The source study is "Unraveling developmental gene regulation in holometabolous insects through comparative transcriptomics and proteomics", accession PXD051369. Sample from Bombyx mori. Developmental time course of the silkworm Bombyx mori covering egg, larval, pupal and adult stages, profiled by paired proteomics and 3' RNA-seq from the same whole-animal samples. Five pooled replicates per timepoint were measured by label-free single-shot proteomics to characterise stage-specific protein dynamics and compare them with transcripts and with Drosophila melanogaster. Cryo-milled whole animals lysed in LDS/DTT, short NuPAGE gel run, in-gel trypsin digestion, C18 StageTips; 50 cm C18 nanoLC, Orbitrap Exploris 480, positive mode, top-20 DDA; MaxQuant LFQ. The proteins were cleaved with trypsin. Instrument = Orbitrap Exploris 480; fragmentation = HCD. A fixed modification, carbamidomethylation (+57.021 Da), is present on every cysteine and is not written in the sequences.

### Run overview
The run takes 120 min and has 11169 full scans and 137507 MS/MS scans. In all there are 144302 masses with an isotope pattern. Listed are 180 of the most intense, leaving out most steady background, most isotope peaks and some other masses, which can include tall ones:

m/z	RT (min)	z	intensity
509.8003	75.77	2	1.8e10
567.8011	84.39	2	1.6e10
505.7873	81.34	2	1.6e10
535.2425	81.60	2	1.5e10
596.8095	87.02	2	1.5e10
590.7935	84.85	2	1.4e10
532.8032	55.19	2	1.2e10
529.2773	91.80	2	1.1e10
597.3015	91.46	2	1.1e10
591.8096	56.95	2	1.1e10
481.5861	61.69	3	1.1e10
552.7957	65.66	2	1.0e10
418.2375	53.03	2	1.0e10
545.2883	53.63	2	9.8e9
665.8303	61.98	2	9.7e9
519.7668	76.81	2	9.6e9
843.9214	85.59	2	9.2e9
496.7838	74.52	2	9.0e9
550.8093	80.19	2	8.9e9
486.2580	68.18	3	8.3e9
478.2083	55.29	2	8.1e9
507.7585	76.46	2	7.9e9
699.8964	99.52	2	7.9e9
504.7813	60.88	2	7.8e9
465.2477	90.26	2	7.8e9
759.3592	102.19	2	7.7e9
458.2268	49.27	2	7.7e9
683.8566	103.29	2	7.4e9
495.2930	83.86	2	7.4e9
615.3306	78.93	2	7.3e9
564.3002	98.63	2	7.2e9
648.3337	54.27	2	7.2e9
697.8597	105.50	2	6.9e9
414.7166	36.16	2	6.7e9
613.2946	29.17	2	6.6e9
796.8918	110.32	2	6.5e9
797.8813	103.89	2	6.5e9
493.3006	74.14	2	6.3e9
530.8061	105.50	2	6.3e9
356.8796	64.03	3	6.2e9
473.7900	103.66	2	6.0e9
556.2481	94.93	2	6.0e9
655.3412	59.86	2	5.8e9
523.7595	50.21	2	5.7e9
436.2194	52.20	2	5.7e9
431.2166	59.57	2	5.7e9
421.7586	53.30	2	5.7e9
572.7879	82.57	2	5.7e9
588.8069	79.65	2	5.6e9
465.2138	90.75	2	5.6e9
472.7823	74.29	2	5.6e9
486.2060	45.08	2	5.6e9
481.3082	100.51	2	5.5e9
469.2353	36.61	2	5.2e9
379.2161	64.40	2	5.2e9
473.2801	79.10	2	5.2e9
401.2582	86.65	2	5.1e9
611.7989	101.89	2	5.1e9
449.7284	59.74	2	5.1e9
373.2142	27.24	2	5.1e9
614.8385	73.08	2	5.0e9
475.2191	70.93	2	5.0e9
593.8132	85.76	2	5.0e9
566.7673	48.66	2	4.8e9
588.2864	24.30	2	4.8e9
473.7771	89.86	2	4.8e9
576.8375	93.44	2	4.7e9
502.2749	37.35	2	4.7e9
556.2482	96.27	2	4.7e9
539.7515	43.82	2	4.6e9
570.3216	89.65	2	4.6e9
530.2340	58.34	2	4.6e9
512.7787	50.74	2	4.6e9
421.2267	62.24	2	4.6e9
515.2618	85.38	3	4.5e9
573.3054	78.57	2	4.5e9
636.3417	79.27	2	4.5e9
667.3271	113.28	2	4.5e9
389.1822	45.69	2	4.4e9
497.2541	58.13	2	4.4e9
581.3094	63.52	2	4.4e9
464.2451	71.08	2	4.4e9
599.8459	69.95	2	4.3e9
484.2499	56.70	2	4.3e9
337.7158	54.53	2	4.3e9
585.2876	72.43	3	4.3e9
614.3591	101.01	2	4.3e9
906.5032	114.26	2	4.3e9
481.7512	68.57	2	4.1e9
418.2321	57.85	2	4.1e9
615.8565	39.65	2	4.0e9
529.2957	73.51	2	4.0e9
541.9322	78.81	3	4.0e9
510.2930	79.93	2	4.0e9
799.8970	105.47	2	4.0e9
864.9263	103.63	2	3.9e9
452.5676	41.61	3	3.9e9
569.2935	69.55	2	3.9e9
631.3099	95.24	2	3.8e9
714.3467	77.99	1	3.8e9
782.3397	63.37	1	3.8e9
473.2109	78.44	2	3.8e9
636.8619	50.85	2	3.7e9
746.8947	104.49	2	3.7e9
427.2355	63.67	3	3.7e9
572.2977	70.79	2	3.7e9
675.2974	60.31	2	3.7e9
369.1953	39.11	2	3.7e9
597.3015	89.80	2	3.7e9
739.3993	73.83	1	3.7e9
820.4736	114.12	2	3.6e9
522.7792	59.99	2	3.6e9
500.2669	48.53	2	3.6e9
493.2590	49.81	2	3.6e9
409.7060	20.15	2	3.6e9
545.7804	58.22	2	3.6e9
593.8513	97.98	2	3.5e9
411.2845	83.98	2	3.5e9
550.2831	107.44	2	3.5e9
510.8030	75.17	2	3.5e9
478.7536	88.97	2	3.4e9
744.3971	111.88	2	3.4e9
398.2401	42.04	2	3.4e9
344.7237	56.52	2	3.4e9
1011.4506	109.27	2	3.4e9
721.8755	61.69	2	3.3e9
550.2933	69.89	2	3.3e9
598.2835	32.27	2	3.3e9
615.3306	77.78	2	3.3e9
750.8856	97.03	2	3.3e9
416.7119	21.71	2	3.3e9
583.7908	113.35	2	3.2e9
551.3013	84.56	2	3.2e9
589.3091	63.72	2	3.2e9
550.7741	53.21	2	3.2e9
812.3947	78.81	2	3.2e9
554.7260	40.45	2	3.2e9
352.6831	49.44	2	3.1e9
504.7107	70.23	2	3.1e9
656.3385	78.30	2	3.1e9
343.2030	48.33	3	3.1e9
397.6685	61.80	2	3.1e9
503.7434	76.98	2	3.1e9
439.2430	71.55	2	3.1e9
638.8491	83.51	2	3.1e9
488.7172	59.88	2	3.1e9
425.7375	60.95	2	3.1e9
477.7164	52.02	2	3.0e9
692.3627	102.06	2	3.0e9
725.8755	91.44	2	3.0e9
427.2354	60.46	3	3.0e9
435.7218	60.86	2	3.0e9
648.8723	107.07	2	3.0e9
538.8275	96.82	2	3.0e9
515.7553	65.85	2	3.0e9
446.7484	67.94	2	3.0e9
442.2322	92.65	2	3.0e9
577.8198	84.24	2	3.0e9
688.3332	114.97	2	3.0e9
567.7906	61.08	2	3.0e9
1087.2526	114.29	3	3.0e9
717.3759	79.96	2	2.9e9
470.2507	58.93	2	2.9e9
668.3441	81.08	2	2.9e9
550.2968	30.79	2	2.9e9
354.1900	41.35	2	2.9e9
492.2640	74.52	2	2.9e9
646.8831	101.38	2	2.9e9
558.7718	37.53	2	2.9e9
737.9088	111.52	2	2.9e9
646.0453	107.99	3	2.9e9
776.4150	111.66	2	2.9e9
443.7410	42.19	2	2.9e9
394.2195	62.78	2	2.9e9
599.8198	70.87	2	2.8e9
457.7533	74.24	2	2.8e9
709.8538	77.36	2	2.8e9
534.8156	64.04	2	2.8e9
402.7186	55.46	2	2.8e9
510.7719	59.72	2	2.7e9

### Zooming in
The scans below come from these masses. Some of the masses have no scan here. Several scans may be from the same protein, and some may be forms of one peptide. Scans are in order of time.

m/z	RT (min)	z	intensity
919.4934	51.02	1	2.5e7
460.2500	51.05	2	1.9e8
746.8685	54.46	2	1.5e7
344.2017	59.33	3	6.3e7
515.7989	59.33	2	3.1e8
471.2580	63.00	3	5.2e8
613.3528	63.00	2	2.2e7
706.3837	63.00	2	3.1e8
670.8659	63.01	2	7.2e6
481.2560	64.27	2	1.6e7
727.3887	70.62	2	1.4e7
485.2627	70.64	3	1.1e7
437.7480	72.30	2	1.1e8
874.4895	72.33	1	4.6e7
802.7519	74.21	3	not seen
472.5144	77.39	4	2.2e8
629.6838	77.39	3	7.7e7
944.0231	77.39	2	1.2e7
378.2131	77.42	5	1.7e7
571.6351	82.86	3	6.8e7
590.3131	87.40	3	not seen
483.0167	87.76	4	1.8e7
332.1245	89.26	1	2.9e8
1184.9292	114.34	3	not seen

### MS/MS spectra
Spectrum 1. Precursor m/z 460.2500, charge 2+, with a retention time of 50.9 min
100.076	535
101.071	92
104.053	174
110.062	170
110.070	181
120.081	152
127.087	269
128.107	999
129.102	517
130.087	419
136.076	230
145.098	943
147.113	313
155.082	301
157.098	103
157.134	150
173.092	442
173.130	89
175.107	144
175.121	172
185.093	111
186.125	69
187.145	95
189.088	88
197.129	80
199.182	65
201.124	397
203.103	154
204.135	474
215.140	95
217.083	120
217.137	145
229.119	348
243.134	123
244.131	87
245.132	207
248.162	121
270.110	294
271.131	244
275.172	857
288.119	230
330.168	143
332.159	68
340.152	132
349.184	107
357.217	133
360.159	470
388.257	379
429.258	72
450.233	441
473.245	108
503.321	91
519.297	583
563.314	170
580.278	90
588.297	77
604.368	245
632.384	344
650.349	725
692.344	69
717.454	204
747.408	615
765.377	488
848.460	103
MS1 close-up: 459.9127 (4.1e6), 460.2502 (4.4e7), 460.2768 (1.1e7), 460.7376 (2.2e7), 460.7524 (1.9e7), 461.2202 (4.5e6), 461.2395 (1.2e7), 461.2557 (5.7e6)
Fragment ions: 104.053 is immonium M | 129.102 is y1-H2O | 130.087 is y1-NH3 | 145.098 is a2 | 147.113 is y1 | 155.082 is b2-H2O | 173.092 is b2 | 186.125 is y2-H2O | 204.135 is y2 | 270.110 is b3-H2O | 275.172 is y3 | 288.119 is b3 | 330.168 is int. TDI | 360.159 is int. DIM | 388.257 is y4 | 429.258 is int. IMIA | 473.245 is int. DIMI | 519.297 is y5 | 632.384 is y6 | 747.408 is y7 | 848.460 is y8
First choice: ATDIMIAGK 0.99

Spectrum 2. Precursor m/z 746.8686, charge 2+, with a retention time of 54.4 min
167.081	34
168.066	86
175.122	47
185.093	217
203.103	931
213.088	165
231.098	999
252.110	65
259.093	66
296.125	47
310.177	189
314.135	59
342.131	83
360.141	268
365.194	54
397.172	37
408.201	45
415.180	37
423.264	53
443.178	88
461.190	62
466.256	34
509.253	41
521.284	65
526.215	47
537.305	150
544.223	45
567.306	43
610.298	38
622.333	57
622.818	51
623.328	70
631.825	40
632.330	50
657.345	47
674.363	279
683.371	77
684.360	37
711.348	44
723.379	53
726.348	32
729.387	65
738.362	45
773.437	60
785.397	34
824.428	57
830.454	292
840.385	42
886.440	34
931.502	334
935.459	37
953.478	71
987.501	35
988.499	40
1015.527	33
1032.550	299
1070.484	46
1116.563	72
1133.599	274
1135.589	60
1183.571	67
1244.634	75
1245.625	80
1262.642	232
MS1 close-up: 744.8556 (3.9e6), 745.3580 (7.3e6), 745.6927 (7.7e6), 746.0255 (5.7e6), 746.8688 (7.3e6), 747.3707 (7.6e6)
Fragment ions: 203.103 is a2 | 213.088 is b2-H2O | 231.098 is b2 | 252.110 is int. HN | 259.093 is int. EE | 310.177 is y2 | 342.131 is b3-H2O | 360.141 is b3 | 365.194 is int. HNL | 408.201 is int. GVHN | 423.264 is y3 | 443.178 is b4-H2O | 461.190 is b4 | 466.256 is y8++ | 537.305 is y4 | 544.223 is b5-H2O | 567.306 is y10++ | 622.818 is y11-H2O++ | 631.825 is y11++ | 632.330 is y11++ M+1 | 674.363 is y5 | 738.362 is p-NH3++ | 773.437 is y6 | 830.454 is y7 | 931.502 is y8 | 1015.527 is y9-NH3 | 1032.550 is y9 | 1070.484 is b10 | 1116.563 is y10-NH3 | 1133.599 is y10 | 1183.571 is b11 | 1244.634 is y11-H2O | 1245.625 is y11-NH3 | 1262.642 is y11
First choice: TEETTTGVHNLYK 0.99

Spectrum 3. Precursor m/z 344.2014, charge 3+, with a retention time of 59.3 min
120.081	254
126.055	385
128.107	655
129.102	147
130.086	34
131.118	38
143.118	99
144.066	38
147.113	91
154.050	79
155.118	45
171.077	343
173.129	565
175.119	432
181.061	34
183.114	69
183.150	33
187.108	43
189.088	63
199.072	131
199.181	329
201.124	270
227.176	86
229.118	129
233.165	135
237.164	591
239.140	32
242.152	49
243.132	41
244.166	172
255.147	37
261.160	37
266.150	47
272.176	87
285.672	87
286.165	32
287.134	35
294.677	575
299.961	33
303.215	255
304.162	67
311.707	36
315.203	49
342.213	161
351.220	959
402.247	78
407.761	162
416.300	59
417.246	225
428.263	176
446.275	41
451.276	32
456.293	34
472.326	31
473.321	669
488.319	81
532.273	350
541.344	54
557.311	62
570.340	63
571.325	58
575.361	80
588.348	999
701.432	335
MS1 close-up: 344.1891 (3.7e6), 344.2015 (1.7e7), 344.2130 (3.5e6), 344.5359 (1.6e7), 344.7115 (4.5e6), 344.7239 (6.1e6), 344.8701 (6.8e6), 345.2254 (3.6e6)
Fragment ions: 173.129 is int. SL-CO | 175.119 is y1 | 183.114 is int. SL-H2O | 189.088 is a2 | 199.072 is b2-H2O | 199.181 is int. LL-CO | 201.124 is int. SL | 227.176 is int. LL | 229.118 is int. LD | 237.164 is y4++ | 272.176 is y7+++ | 285.672 is y5-H2O++ | 286.165 is y5-NH3++ | 294.677 is y5++ | 303.215 is y2 | 342.213 is y6-H2O++ | 351.220 is y6++ | 407.761 is y7++ | 416.300 is y3 | 451.276 is y8++ | 456.293 is y4-NH3 | 473.321 is y4 | 570.340 is y5-H2O | 571.325 is y5-NH3 | 588.348 is y5 | 701.432 is y6
First choice: ESLLDGIKR 0.99

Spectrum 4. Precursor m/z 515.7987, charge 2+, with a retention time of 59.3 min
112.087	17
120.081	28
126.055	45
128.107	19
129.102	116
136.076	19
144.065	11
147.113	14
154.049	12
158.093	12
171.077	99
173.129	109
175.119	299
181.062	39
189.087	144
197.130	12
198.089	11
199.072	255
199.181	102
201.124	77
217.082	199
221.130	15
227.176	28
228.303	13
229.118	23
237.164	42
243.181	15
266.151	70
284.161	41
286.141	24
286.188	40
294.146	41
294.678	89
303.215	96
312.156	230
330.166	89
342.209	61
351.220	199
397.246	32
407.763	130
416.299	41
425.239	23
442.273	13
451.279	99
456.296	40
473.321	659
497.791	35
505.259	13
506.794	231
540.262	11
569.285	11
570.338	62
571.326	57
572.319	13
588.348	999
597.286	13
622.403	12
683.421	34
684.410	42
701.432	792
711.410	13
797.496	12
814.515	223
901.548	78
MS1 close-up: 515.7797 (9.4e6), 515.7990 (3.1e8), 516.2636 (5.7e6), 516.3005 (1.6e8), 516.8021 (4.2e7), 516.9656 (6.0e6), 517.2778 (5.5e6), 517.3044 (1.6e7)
The same neutral mass as scan 3, in a different charge state and at about the same time. The peaks in common include that scan's y4, y4++, y5, y5++, y6, y6++, y7++ and y8++.
Fragment ions: 112.087 is immonium R-NH3 | 158.093 is y1-NH3 | 173.129 is int. SL-CO | 175.119 is y1 | 189.087 is a2 | 199.072 is b2-H2O | 199.181 is int. LL-CO | 201.124 is int. SL | 217.082 is b2 | 227.176 is int. LL | 229.118 is int. LD | 237.164 is y4++ | 286.141 is int. LDG | 286.188 is y2-NH3 | 294.678 is y5++ | 303.215 is y2 | 312.156 is b3-H2O | 330.166 is b3 | 351.220 is y6++ | 407.763 is y7++ | 416.299 is y3 | 425.239 is b4-H2O | 442.273 is y8-H2O++ | 451.279 is y8++ | 456.296 is y4-NH3 | 473.321 is y4 | 506.794 is p-H2O++ | 540.262 is b5-H2O | 570.338 is y5-H2O | 571.326 is y5-NH3 | 588.348 is y5 | 597.286 is b6-H2O | 683.421 is y6-H2O | 684.410 is y6-NH3 | 701.432 is y6 | 797.496 is y7-NH3 | 814.515 is y7 | 901.548 is y8
First choice: ESLLDGIKR 0.99

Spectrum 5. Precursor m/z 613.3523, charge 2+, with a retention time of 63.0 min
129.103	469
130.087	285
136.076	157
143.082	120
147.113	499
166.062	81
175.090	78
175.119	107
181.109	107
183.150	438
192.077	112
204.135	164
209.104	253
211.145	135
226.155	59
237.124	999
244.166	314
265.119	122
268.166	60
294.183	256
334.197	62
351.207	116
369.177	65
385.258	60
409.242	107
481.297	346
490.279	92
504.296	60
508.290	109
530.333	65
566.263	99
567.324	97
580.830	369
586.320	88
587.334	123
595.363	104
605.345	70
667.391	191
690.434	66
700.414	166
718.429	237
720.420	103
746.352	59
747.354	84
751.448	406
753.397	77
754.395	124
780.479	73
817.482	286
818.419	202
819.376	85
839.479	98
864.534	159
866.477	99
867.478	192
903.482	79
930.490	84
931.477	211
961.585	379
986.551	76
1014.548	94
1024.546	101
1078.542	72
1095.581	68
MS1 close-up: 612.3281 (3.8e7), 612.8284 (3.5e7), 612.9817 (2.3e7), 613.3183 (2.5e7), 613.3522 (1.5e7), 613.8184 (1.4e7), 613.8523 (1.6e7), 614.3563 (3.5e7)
Fragment ions: 129.103 is y1-H2O | 130.087 is y1-NH3 | 136.076 is immonium Y | 147.113 is y1 | 226.155 is y2-H2O | 237.124 is a2 | 244.166 is y2 | 265.119 is b2 | 268.166 is int. PIG | 481.297 is y9++ | 504.296 is int. PIGVH | 595.363 is y5 | 605.345 is int. PIGVHT | 751.448 is y7 | 864.534 is y8 | 961.585 is y9
First choice: TYPIGVHTLPK 0.99

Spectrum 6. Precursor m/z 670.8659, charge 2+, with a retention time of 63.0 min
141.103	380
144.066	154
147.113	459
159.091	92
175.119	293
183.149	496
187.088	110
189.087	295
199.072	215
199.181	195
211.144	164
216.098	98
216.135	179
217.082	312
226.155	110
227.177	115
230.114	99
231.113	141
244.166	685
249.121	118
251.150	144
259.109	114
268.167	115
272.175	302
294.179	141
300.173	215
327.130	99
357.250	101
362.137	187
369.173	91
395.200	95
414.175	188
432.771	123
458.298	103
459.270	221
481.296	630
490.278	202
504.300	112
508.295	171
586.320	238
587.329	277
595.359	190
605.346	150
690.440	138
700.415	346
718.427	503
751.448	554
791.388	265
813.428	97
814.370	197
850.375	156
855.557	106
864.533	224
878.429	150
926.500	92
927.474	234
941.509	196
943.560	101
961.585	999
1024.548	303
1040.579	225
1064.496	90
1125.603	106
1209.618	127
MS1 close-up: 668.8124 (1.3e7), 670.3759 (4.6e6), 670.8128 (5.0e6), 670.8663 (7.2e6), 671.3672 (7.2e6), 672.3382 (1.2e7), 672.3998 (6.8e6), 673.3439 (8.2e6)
Compared with scan 5, the neutral mass is about 115.03 Da heavier. Recurring here: that scan's y1, y2, y5, y7, y8, y9 and y9++.
Fragment ions: 147.113 is y1 | 189.087 is a2 | 199.072 is b2-H2O | 217.082 is b2 | 226.155 is y2-H2O | 244.166 is y2 | 268.167 is int. PIG | 357.250 is y3 | 362.137 is b3-H2O | 432.771 is y8++ | 458.298 is y4 | 481.296 is y9++ | 595.359 is y5 | 605.346 is int. PIGVHT | 751.448 is y7 | 864.533 is y8 | 961.585 is y9
First choice: DTYPIGVHTLPK 0.99

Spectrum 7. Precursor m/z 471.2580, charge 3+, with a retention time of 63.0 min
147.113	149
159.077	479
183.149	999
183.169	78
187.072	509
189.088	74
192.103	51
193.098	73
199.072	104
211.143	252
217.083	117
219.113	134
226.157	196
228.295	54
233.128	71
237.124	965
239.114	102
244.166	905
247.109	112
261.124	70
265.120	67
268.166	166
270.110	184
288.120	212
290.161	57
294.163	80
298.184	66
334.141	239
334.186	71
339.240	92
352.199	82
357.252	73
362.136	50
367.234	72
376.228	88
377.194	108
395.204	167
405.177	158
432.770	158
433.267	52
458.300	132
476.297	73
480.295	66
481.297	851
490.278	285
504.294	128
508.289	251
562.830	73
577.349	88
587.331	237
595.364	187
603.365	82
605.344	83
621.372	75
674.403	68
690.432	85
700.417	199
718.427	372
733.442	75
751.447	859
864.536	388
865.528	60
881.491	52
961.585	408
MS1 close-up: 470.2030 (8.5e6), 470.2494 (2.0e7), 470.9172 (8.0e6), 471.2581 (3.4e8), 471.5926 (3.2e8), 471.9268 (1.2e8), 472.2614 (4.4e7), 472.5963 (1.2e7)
Against scan 6, the neutral mass is about 71.03 Da heavier. Recurring here: that scan's y3, y4, y5, y7, y8, y8++, y9 and y9++. Moved by the same mass: that scan's b2 to 288.120 (b3 here).
Fragment ions: 147.113 is y1 | 159.077 is a2 | 183.149 is int. PI-CO | 187.072 is b2 | 189.088 is int. DT-CO | 199.072 is int. DT-H2O | 211.143 is int. PI | 217.083 is int. DT | 226.157 is y2-H2O | 233.128 is int. YP-CO | 237.124 is int. TY-CO | 239.114 is int. HT | 244.166 is y2 | 247.109 is int. TY-H2O | 261.124 is int. YP | 265.120 is int. TY | 268.166 is int. PIG | 270.110 is b3-H2O | 288.120 is b3 | 298.184 is y5++ | 334.186 is int. HTL-H2O | 339.240 is y3-H2O | 352.199 is int. HTL | 357.252 is y3 | 367.234 is int. PIGV | 376.228 is y7++ | 395.204 is int. GVHT | 432.770 is y8++ | 458.300 is y4 | 481.297 is y9++ | 504.294 is int. PIGVH | 562.830 is y10++ | 577.349 is y5-H2O | 595.364 is y5 | 605.344 is int. PIGVHT | 733.442 is y7-H2O | 751.447 is y7 | 864.536 is y8 | 961.585 is y9
First choice: ADTYPIGVHTLPK 0.99

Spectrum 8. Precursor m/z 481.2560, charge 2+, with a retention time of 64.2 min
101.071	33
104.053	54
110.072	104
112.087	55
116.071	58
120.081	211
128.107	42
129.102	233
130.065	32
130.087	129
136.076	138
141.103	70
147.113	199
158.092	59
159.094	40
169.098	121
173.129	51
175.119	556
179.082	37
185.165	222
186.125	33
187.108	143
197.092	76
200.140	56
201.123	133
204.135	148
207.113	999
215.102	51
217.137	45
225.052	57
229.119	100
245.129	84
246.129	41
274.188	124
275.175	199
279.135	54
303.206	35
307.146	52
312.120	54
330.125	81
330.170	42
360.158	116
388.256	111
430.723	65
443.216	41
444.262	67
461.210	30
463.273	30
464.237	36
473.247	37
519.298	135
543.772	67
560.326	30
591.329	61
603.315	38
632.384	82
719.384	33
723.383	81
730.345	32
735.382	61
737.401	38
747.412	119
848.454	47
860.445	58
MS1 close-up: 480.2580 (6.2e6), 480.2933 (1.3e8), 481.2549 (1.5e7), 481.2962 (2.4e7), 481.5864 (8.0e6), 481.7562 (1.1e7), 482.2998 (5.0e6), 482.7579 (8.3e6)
Against scan 1, this peptide measures about 42.01 Da heavier. Recurring here: scan 1's y1, y2, y3, y4, y5, y6, y7 and y8. Moved by the same mass: that scan's b2 to 215.102, b3 to 330.125.
Fragment ions: 104.053 is immonium M | 129.102 is y1-H2O | 130.087 is y1-NH3 | 147.113 is y1 | 186.125 is y2-H2O | 187.108 is a2 | 197.092 is b2-H2O | 204.135 is y2 | 215.102 is b2 | 275.175 is y3 | 312.120 is b3-H2O | 330.125 is b3 | 330.170 is int. TDI | 360.158 is int. DIM | 388.256 is y4 | 443.216 is b4 | 461.210 is int. TDIM | 473.247 is int. DIMI | 519.298 is y5 | 632.384 is y6 | 747.412 is y7 | 848.454 is y8
First choice: (ac)-ATDIMIAGK 0.90

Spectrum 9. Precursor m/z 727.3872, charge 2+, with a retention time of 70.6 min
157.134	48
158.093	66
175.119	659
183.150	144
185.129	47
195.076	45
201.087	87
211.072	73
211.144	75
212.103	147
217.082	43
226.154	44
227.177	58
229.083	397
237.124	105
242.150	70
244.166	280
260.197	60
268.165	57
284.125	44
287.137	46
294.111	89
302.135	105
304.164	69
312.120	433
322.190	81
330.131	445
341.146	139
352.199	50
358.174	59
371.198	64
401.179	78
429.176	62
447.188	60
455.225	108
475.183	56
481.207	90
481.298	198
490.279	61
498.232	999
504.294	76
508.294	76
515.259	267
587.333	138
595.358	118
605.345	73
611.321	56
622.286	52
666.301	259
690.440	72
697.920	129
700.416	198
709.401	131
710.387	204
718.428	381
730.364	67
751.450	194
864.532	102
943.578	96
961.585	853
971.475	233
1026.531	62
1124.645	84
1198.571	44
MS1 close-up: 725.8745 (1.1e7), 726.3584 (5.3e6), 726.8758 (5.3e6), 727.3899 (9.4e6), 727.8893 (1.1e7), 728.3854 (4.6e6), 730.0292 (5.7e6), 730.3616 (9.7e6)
Compared with scan 7, this peptide measures about 42.01 Da heavier. Recurring here: scan 7's y2, y5, y7, y8, y9 and y9++. Shifted by that mass: that scan's b2 to 229.083, b3 to 330.131.
Fragment ions: 201.087 is a2 | 211.072 is b2-H2O | 226.154 is y2-H2O | 229.083 is b2 | 244.166 is y2 | 268.165 is int. PIG | 302.135 is a3 | 312.120 is b3-H2O | 330.131 is b3 | 352.199 is int. HTL | 475.183 is b4-H2O | 481.298 is y9++ | 504.294 is int. PIGVH | 595.358 is y5 | 605.345 is int. PIGVHT | 751.450 is y7 | 864.532 is y8 | 943.578 is y9-H2O | 961.585 is y9 | 1124.645 is y10
First choice: (ac)-ADTYPIGVHTLPK 0.85

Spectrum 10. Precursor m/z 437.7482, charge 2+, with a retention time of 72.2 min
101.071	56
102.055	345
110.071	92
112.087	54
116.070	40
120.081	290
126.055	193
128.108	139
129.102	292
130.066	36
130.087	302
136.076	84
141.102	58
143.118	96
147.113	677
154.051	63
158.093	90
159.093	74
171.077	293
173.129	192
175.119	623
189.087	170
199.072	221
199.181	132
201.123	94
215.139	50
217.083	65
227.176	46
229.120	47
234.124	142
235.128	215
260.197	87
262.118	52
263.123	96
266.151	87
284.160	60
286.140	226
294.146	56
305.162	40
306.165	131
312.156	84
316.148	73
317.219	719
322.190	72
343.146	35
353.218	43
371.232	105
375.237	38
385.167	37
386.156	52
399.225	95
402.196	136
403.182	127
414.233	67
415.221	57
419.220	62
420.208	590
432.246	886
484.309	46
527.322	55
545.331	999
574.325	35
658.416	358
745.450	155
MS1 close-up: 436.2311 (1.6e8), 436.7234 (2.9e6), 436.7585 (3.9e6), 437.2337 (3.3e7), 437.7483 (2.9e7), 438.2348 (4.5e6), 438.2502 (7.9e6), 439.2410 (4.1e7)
Against scan 3, the neutral mass is about 156.10 Da lighter. Moved by the same mass: scan 3's y2 to 147.113 (y1 here), y3 to 260.197 (y2 here), y4 to 317.219 (y3 here), y5 to 432.246 (y4 here), y6 to 545.331 (y5 here).
Fragment ions: 102.055 is a1 | 129.102 is y1-H2O | 130.087 is y1-NH3 | 147.113 is y1 | 173.129 is int. SL-CO | 189.087 is a2 | 199.072 is b2-H2O | 199.181 is int. LL-CO | 201.123 is int. SL | 217.083 is b2 | 227.176 is int. LL | 229.120 is int. LD | 260.197 is y2 | 286.140 is int. LDG | 312.156 is b3-H2O | 317.219 is y3 | 399.225 is int. LLDG | 414.233 is y4-H2O | 415.221 is y4-NH3 | 432.246 is y4 | 527.322 is y5-H2O | 545.331 is y5 | 658.416 is y6 | 745.450 is y7
First choice: ESLLDGIK 0.99

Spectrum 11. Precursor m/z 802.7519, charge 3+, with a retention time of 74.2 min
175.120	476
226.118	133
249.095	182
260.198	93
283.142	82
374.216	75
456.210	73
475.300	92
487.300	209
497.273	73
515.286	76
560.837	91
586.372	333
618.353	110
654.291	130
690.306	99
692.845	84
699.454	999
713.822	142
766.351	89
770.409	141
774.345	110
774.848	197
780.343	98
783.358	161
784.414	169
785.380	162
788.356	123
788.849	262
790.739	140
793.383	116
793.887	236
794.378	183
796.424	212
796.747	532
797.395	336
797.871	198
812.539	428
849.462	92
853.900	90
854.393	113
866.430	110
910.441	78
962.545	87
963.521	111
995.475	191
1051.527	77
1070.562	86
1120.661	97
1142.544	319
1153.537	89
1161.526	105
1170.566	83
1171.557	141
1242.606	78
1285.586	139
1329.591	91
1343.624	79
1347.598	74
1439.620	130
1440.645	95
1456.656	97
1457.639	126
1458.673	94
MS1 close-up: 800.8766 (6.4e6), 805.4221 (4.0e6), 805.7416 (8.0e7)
Fragment ions: 175.120 is y1 | 249.095 is b2-NH3 | 374.216 is y4 | 456.210 is b7-NH3++ | 475.300 is y9++ | 487.300 is y5 | 560.837 is y11++ | 586.372 is y6 | 618.353 is y12++ | 699.454 is y7 | 788.356 is b13-H2O++ | 788.849 is b13-NH3++ | 796.424 is p-H2O+++ | 796.747 is p-NH3+++ | 812.539 is y8 | 853.900 is b14++ | 910.441 is b15++ | 963.521 is y17++ | 1070.562 is y19++ | 1120.661 is y11 | 1153.537 is b9-NH3 | 1170.566 is b9 | 1285.586 is b10 | 1439.620 is b12-NH3 | 1456.656 is b12
First choice: QHVDRYELEN(deam)GNHIIVLAAGR at M+1 0.90

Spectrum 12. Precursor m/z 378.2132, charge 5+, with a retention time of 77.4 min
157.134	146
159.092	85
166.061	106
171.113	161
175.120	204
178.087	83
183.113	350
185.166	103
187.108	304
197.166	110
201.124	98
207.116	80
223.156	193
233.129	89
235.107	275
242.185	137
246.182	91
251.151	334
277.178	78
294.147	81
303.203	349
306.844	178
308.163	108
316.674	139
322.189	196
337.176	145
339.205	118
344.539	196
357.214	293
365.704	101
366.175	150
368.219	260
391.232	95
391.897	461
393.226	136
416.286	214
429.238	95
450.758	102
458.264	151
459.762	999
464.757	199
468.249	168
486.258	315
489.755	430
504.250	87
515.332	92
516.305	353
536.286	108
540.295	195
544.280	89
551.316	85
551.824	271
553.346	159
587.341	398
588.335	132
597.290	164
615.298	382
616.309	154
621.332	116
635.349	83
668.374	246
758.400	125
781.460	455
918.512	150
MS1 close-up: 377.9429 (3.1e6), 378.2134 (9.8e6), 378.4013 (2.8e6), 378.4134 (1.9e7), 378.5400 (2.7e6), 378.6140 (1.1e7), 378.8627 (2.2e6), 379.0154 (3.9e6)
Fragment ions: 171.113 is int. VA | 223.156 is int. LH-CO | 242.185 is b2 | 246.182 is y2 | 251.151 is int. LH | 277.178 is y5++ | 303.203 is y3 | 306.844 is y8+++ | 322.189 is int. ALH | 339.205 is b3-H2O | 344.539 is y9+++ | 357.214 is b3 | 368.219 is y10+++ | 391.232 is y7++ | 391.897 is y11+++ | 393.226 is int. AALH | 416.286 is y4 | 450.758 is y8-H2O++ | 458.264 is a4 | 459.762 is y8++ | 468.249 is b4-H2O | 486.258 is b4 | 516.305 is y9++ | 551.824 is y10++ | 553.346 is y5 | 587.341 is y11++ | 597.290 is b5-H2O | 615.298 is b5 | 668.374 is y6 | 781.460 is y7 | 918.512 is y8
First choice: KLDEEVAALHLDHLGVK 0.99

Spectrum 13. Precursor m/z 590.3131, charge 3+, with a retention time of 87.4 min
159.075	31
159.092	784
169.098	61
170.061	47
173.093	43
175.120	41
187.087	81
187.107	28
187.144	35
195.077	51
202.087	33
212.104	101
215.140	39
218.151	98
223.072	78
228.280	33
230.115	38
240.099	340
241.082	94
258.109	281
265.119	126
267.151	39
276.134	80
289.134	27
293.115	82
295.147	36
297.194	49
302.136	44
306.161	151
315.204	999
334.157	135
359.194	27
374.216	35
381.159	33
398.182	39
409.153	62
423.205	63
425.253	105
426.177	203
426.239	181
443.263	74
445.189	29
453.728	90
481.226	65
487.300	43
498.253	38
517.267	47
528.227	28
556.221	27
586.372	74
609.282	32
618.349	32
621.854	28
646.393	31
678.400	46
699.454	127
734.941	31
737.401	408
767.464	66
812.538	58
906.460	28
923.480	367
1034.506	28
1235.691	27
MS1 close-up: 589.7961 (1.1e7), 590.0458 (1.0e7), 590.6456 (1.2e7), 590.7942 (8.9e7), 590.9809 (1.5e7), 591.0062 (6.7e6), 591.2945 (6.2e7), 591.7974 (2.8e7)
Fragment ions: 175.120 is y1 | 265.119 is a2 | 293.115 is b2 | 374.216 is y4 | 487.300 is y5 | 586.372 is y6 | 699.454 is y7 | 812.538 is y8
First choice: YELENGNHIIVLAAGR 0.90
Probable co-eluting peptide: EQWFFQPAK [z=2] - 218.151 is y2 | 258.109 is b2 | 315.204 is y3 | 443.263 is y4 | 737.401 is y6 | 923.480 is y7

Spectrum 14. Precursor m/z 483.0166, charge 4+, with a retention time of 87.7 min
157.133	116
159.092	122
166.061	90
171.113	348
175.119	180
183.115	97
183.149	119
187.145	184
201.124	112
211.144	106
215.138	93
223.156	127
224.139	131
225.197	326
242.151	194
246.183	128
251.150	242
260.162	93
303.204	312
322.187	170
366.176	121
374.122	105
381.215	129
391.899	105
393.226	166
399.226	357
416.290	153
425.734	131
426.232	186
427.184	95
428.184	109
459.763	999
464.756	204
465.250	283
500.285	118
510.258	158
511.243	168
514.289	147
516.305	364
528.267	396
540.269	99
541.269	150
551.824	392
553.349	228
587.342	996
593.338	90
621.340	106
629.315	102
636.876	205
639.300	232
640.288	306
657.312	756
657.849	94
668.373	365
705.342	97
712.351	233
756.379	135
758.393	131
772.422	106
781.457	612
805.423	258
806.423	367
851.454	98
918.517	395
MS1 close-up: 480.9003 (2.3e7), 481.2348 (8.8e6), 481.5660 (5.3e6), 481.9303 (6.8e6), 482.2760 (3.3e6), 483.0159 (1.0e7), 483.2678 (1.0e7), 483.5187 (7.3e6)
Relative to scan 12, this peptide measures about 42.01 Da heavier. Recurring here: that scan's y6, y7, y8, y8++, y9++, y10++, y11++ and y11+++. Shifted by that mass: that scan's b3 to 399.226, b4 to 528.267, b5 to 657.312.
Fragment ions: 171.113 is b1 | 223.156 is int. LH-CO | 242.151 is int. VAA | 246.183 is y2 | 251.150 is int. LH | 303.204 is y3 | 322.187 is int. ALH | 366.176 is int. HLD | 374.122 is int. DEE | 381.215 is b3-H2O | 391.899 is y11+++ | 393.226 is int. AALH | 399.226 is b3 | 416.290 is y4 | 459.763 is y8++ | 510.258 is b4-H2O | 511.243 is b4-NH3 | 516.305 is y9++ | 528.267 is b4 | 551.824 is y10++ | 553.349 is y5 | 587.342 is y11++ | 629.315 is a5 | 636.876 is y12++ | 639.300 is b5-H2O | 640.288 is b5-NH3 | 657.312 is b5 | 668.373 is y6 | 756.379 is b6 | 781.457 is y7 | 805.423 is b14-NH3++ | 918.517 is y8
First choice: (ac)-KLDEEVAALHLDHLGVK 0.90

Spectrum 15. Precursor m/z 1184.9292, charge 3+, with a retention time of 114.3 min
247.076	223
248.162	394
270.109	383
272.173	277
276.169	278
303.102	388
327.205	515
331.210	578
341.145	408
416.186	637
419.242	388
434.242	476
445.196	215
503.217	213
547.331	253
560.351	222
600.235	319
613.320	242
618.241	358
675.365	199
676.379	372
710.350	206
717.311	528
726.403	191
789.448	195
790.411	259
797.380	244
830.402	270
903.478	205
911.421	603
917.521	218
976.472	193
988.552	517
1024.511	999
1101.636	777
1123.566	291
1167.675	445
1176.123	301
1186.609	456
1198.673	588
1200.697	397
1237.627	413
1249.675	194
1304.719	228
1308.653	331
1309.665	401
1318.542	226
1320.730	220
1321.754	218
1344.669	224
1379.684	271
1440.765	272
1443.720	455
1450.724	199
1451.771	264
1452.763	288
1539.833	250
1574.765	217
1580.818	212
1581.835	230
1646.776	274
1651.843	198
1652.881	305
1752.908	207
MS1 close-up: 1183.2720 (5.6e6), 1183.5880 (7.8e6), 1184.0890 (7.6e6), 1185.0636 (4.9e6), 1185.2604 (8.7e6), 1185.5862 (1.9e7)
Fragment ions: 248.162 is y2 | 327.205 is b3 | 434.242 is y3 | 547.331 is y4 | 676.379 is y5 | 789.448 is y6 | 917.521 is y7 | 988.552 is y8 | 1101.636 is y9 | 1200.697 is y10 | 1344.669 is b13 | 1443.720 is b14 | 1574.765 is b15
First choice: LVNLGCATGHSSFVMSNSFTNQVLAQIELWTK 0.90

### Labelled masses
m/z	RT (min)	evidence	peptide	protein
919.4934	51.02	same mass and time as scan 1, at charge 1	ATDIMIAGK	Adenosylhomocysteinase (Q1HPU7)
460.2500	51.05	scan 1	ATDIMIAGK	Adenosylhomocysteinase (Q1HPU7)
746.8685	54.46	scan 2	TEETTTGVHNLYK	Adenosylhomocysteinase (Q1HPU7)
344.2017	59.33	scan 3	ESLLDGIKR	Adenosylhomocysteinase (Q1HPU7)
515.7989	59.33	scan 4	ESLLDGIKR	Adenosylhomocysteinase (Q1HPU7)
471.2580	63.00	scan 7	ADTYPIGVHTLPK	Adenosylhomocysteinase (Q1HPU7)
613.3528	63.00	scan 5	TYPIGVHTLPK	Adenosylhomocysteinase (Q1HPU7)
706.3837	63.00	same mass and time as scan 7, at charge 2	ADTYPIGVHTLPK	Adenosylhomocysteinase (Q1HPU7)
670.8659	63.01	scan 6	DTYPIGVHTLPK	Adenosylhomocysteinase (Q1HPU7)
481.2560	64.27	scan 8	(ac)-ATDIMIAGK	Adenosylhomocysteinase (Q1HPU7)
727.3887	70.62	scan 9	(ac)-ADTYPIGVHTLPK	Adenosylhomocysteinase (Q1HPU7)
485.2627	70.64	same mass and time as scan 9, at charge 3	(ac)-ADTYPIGVHTLPK	Adenosylhomocysteinase (Q1HPU7)
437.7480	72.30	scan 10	ESLLDGIK	Adenosylhomocysteinase (Q1HPU7)
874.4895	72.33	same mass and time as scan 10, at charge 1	ESLLDGIK	Adenosylhomocysteinase (Q1HPU7)
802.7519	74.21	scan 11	QHVDRYELEN(deam)GNHIIVLAAGR at M+1	Adenosylhomocysteinase (Q1HPU7)
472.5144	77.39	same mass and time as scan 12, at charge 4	KLDEEVAALHLDHLGVK	Adenosylhomocysteinase (Q1HPU7)
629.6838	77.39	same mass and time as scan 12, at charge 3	KLDEEVAALHLDHLGVK	Adenosylhomocysteinase (Q1HPU7)
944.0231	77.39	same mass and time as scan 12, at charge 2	KLDEEVAALHLDHLGVK	Adenosylhomocysteinase (Q1HPU7)
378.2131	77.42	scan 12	KLDEEVAALHLDHLGVK	Adenosylhomocysteinase (Q1HPU7)
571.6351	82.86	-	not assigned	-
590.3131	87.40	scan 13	YELENGNHIIVLAAGR	Adenosylhomocysteinase (Q1HPU7)
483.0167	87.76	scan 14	(ac)-KLDEEVAALHLDHLGVK	Adenosylhomocysteinase (Q1HPU7)
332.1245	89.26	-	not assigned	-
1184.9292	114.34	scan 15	LVNLGCATGHSSFVMSNSFTNQVLAQIELWTK	Adenosylhomocysteinase (Q1HPU7)

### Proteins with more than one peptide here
- Scans 1, 2, 3, 4, 5, 6, 7, 8, 9, 10, 11, 12, 13, 14 and 15: 11 peptides of Adenosylhomocysteinase (100101173, Q1HPU7). These scans cover residues 153-165, 196-213 and 321-403 of its 430 residues.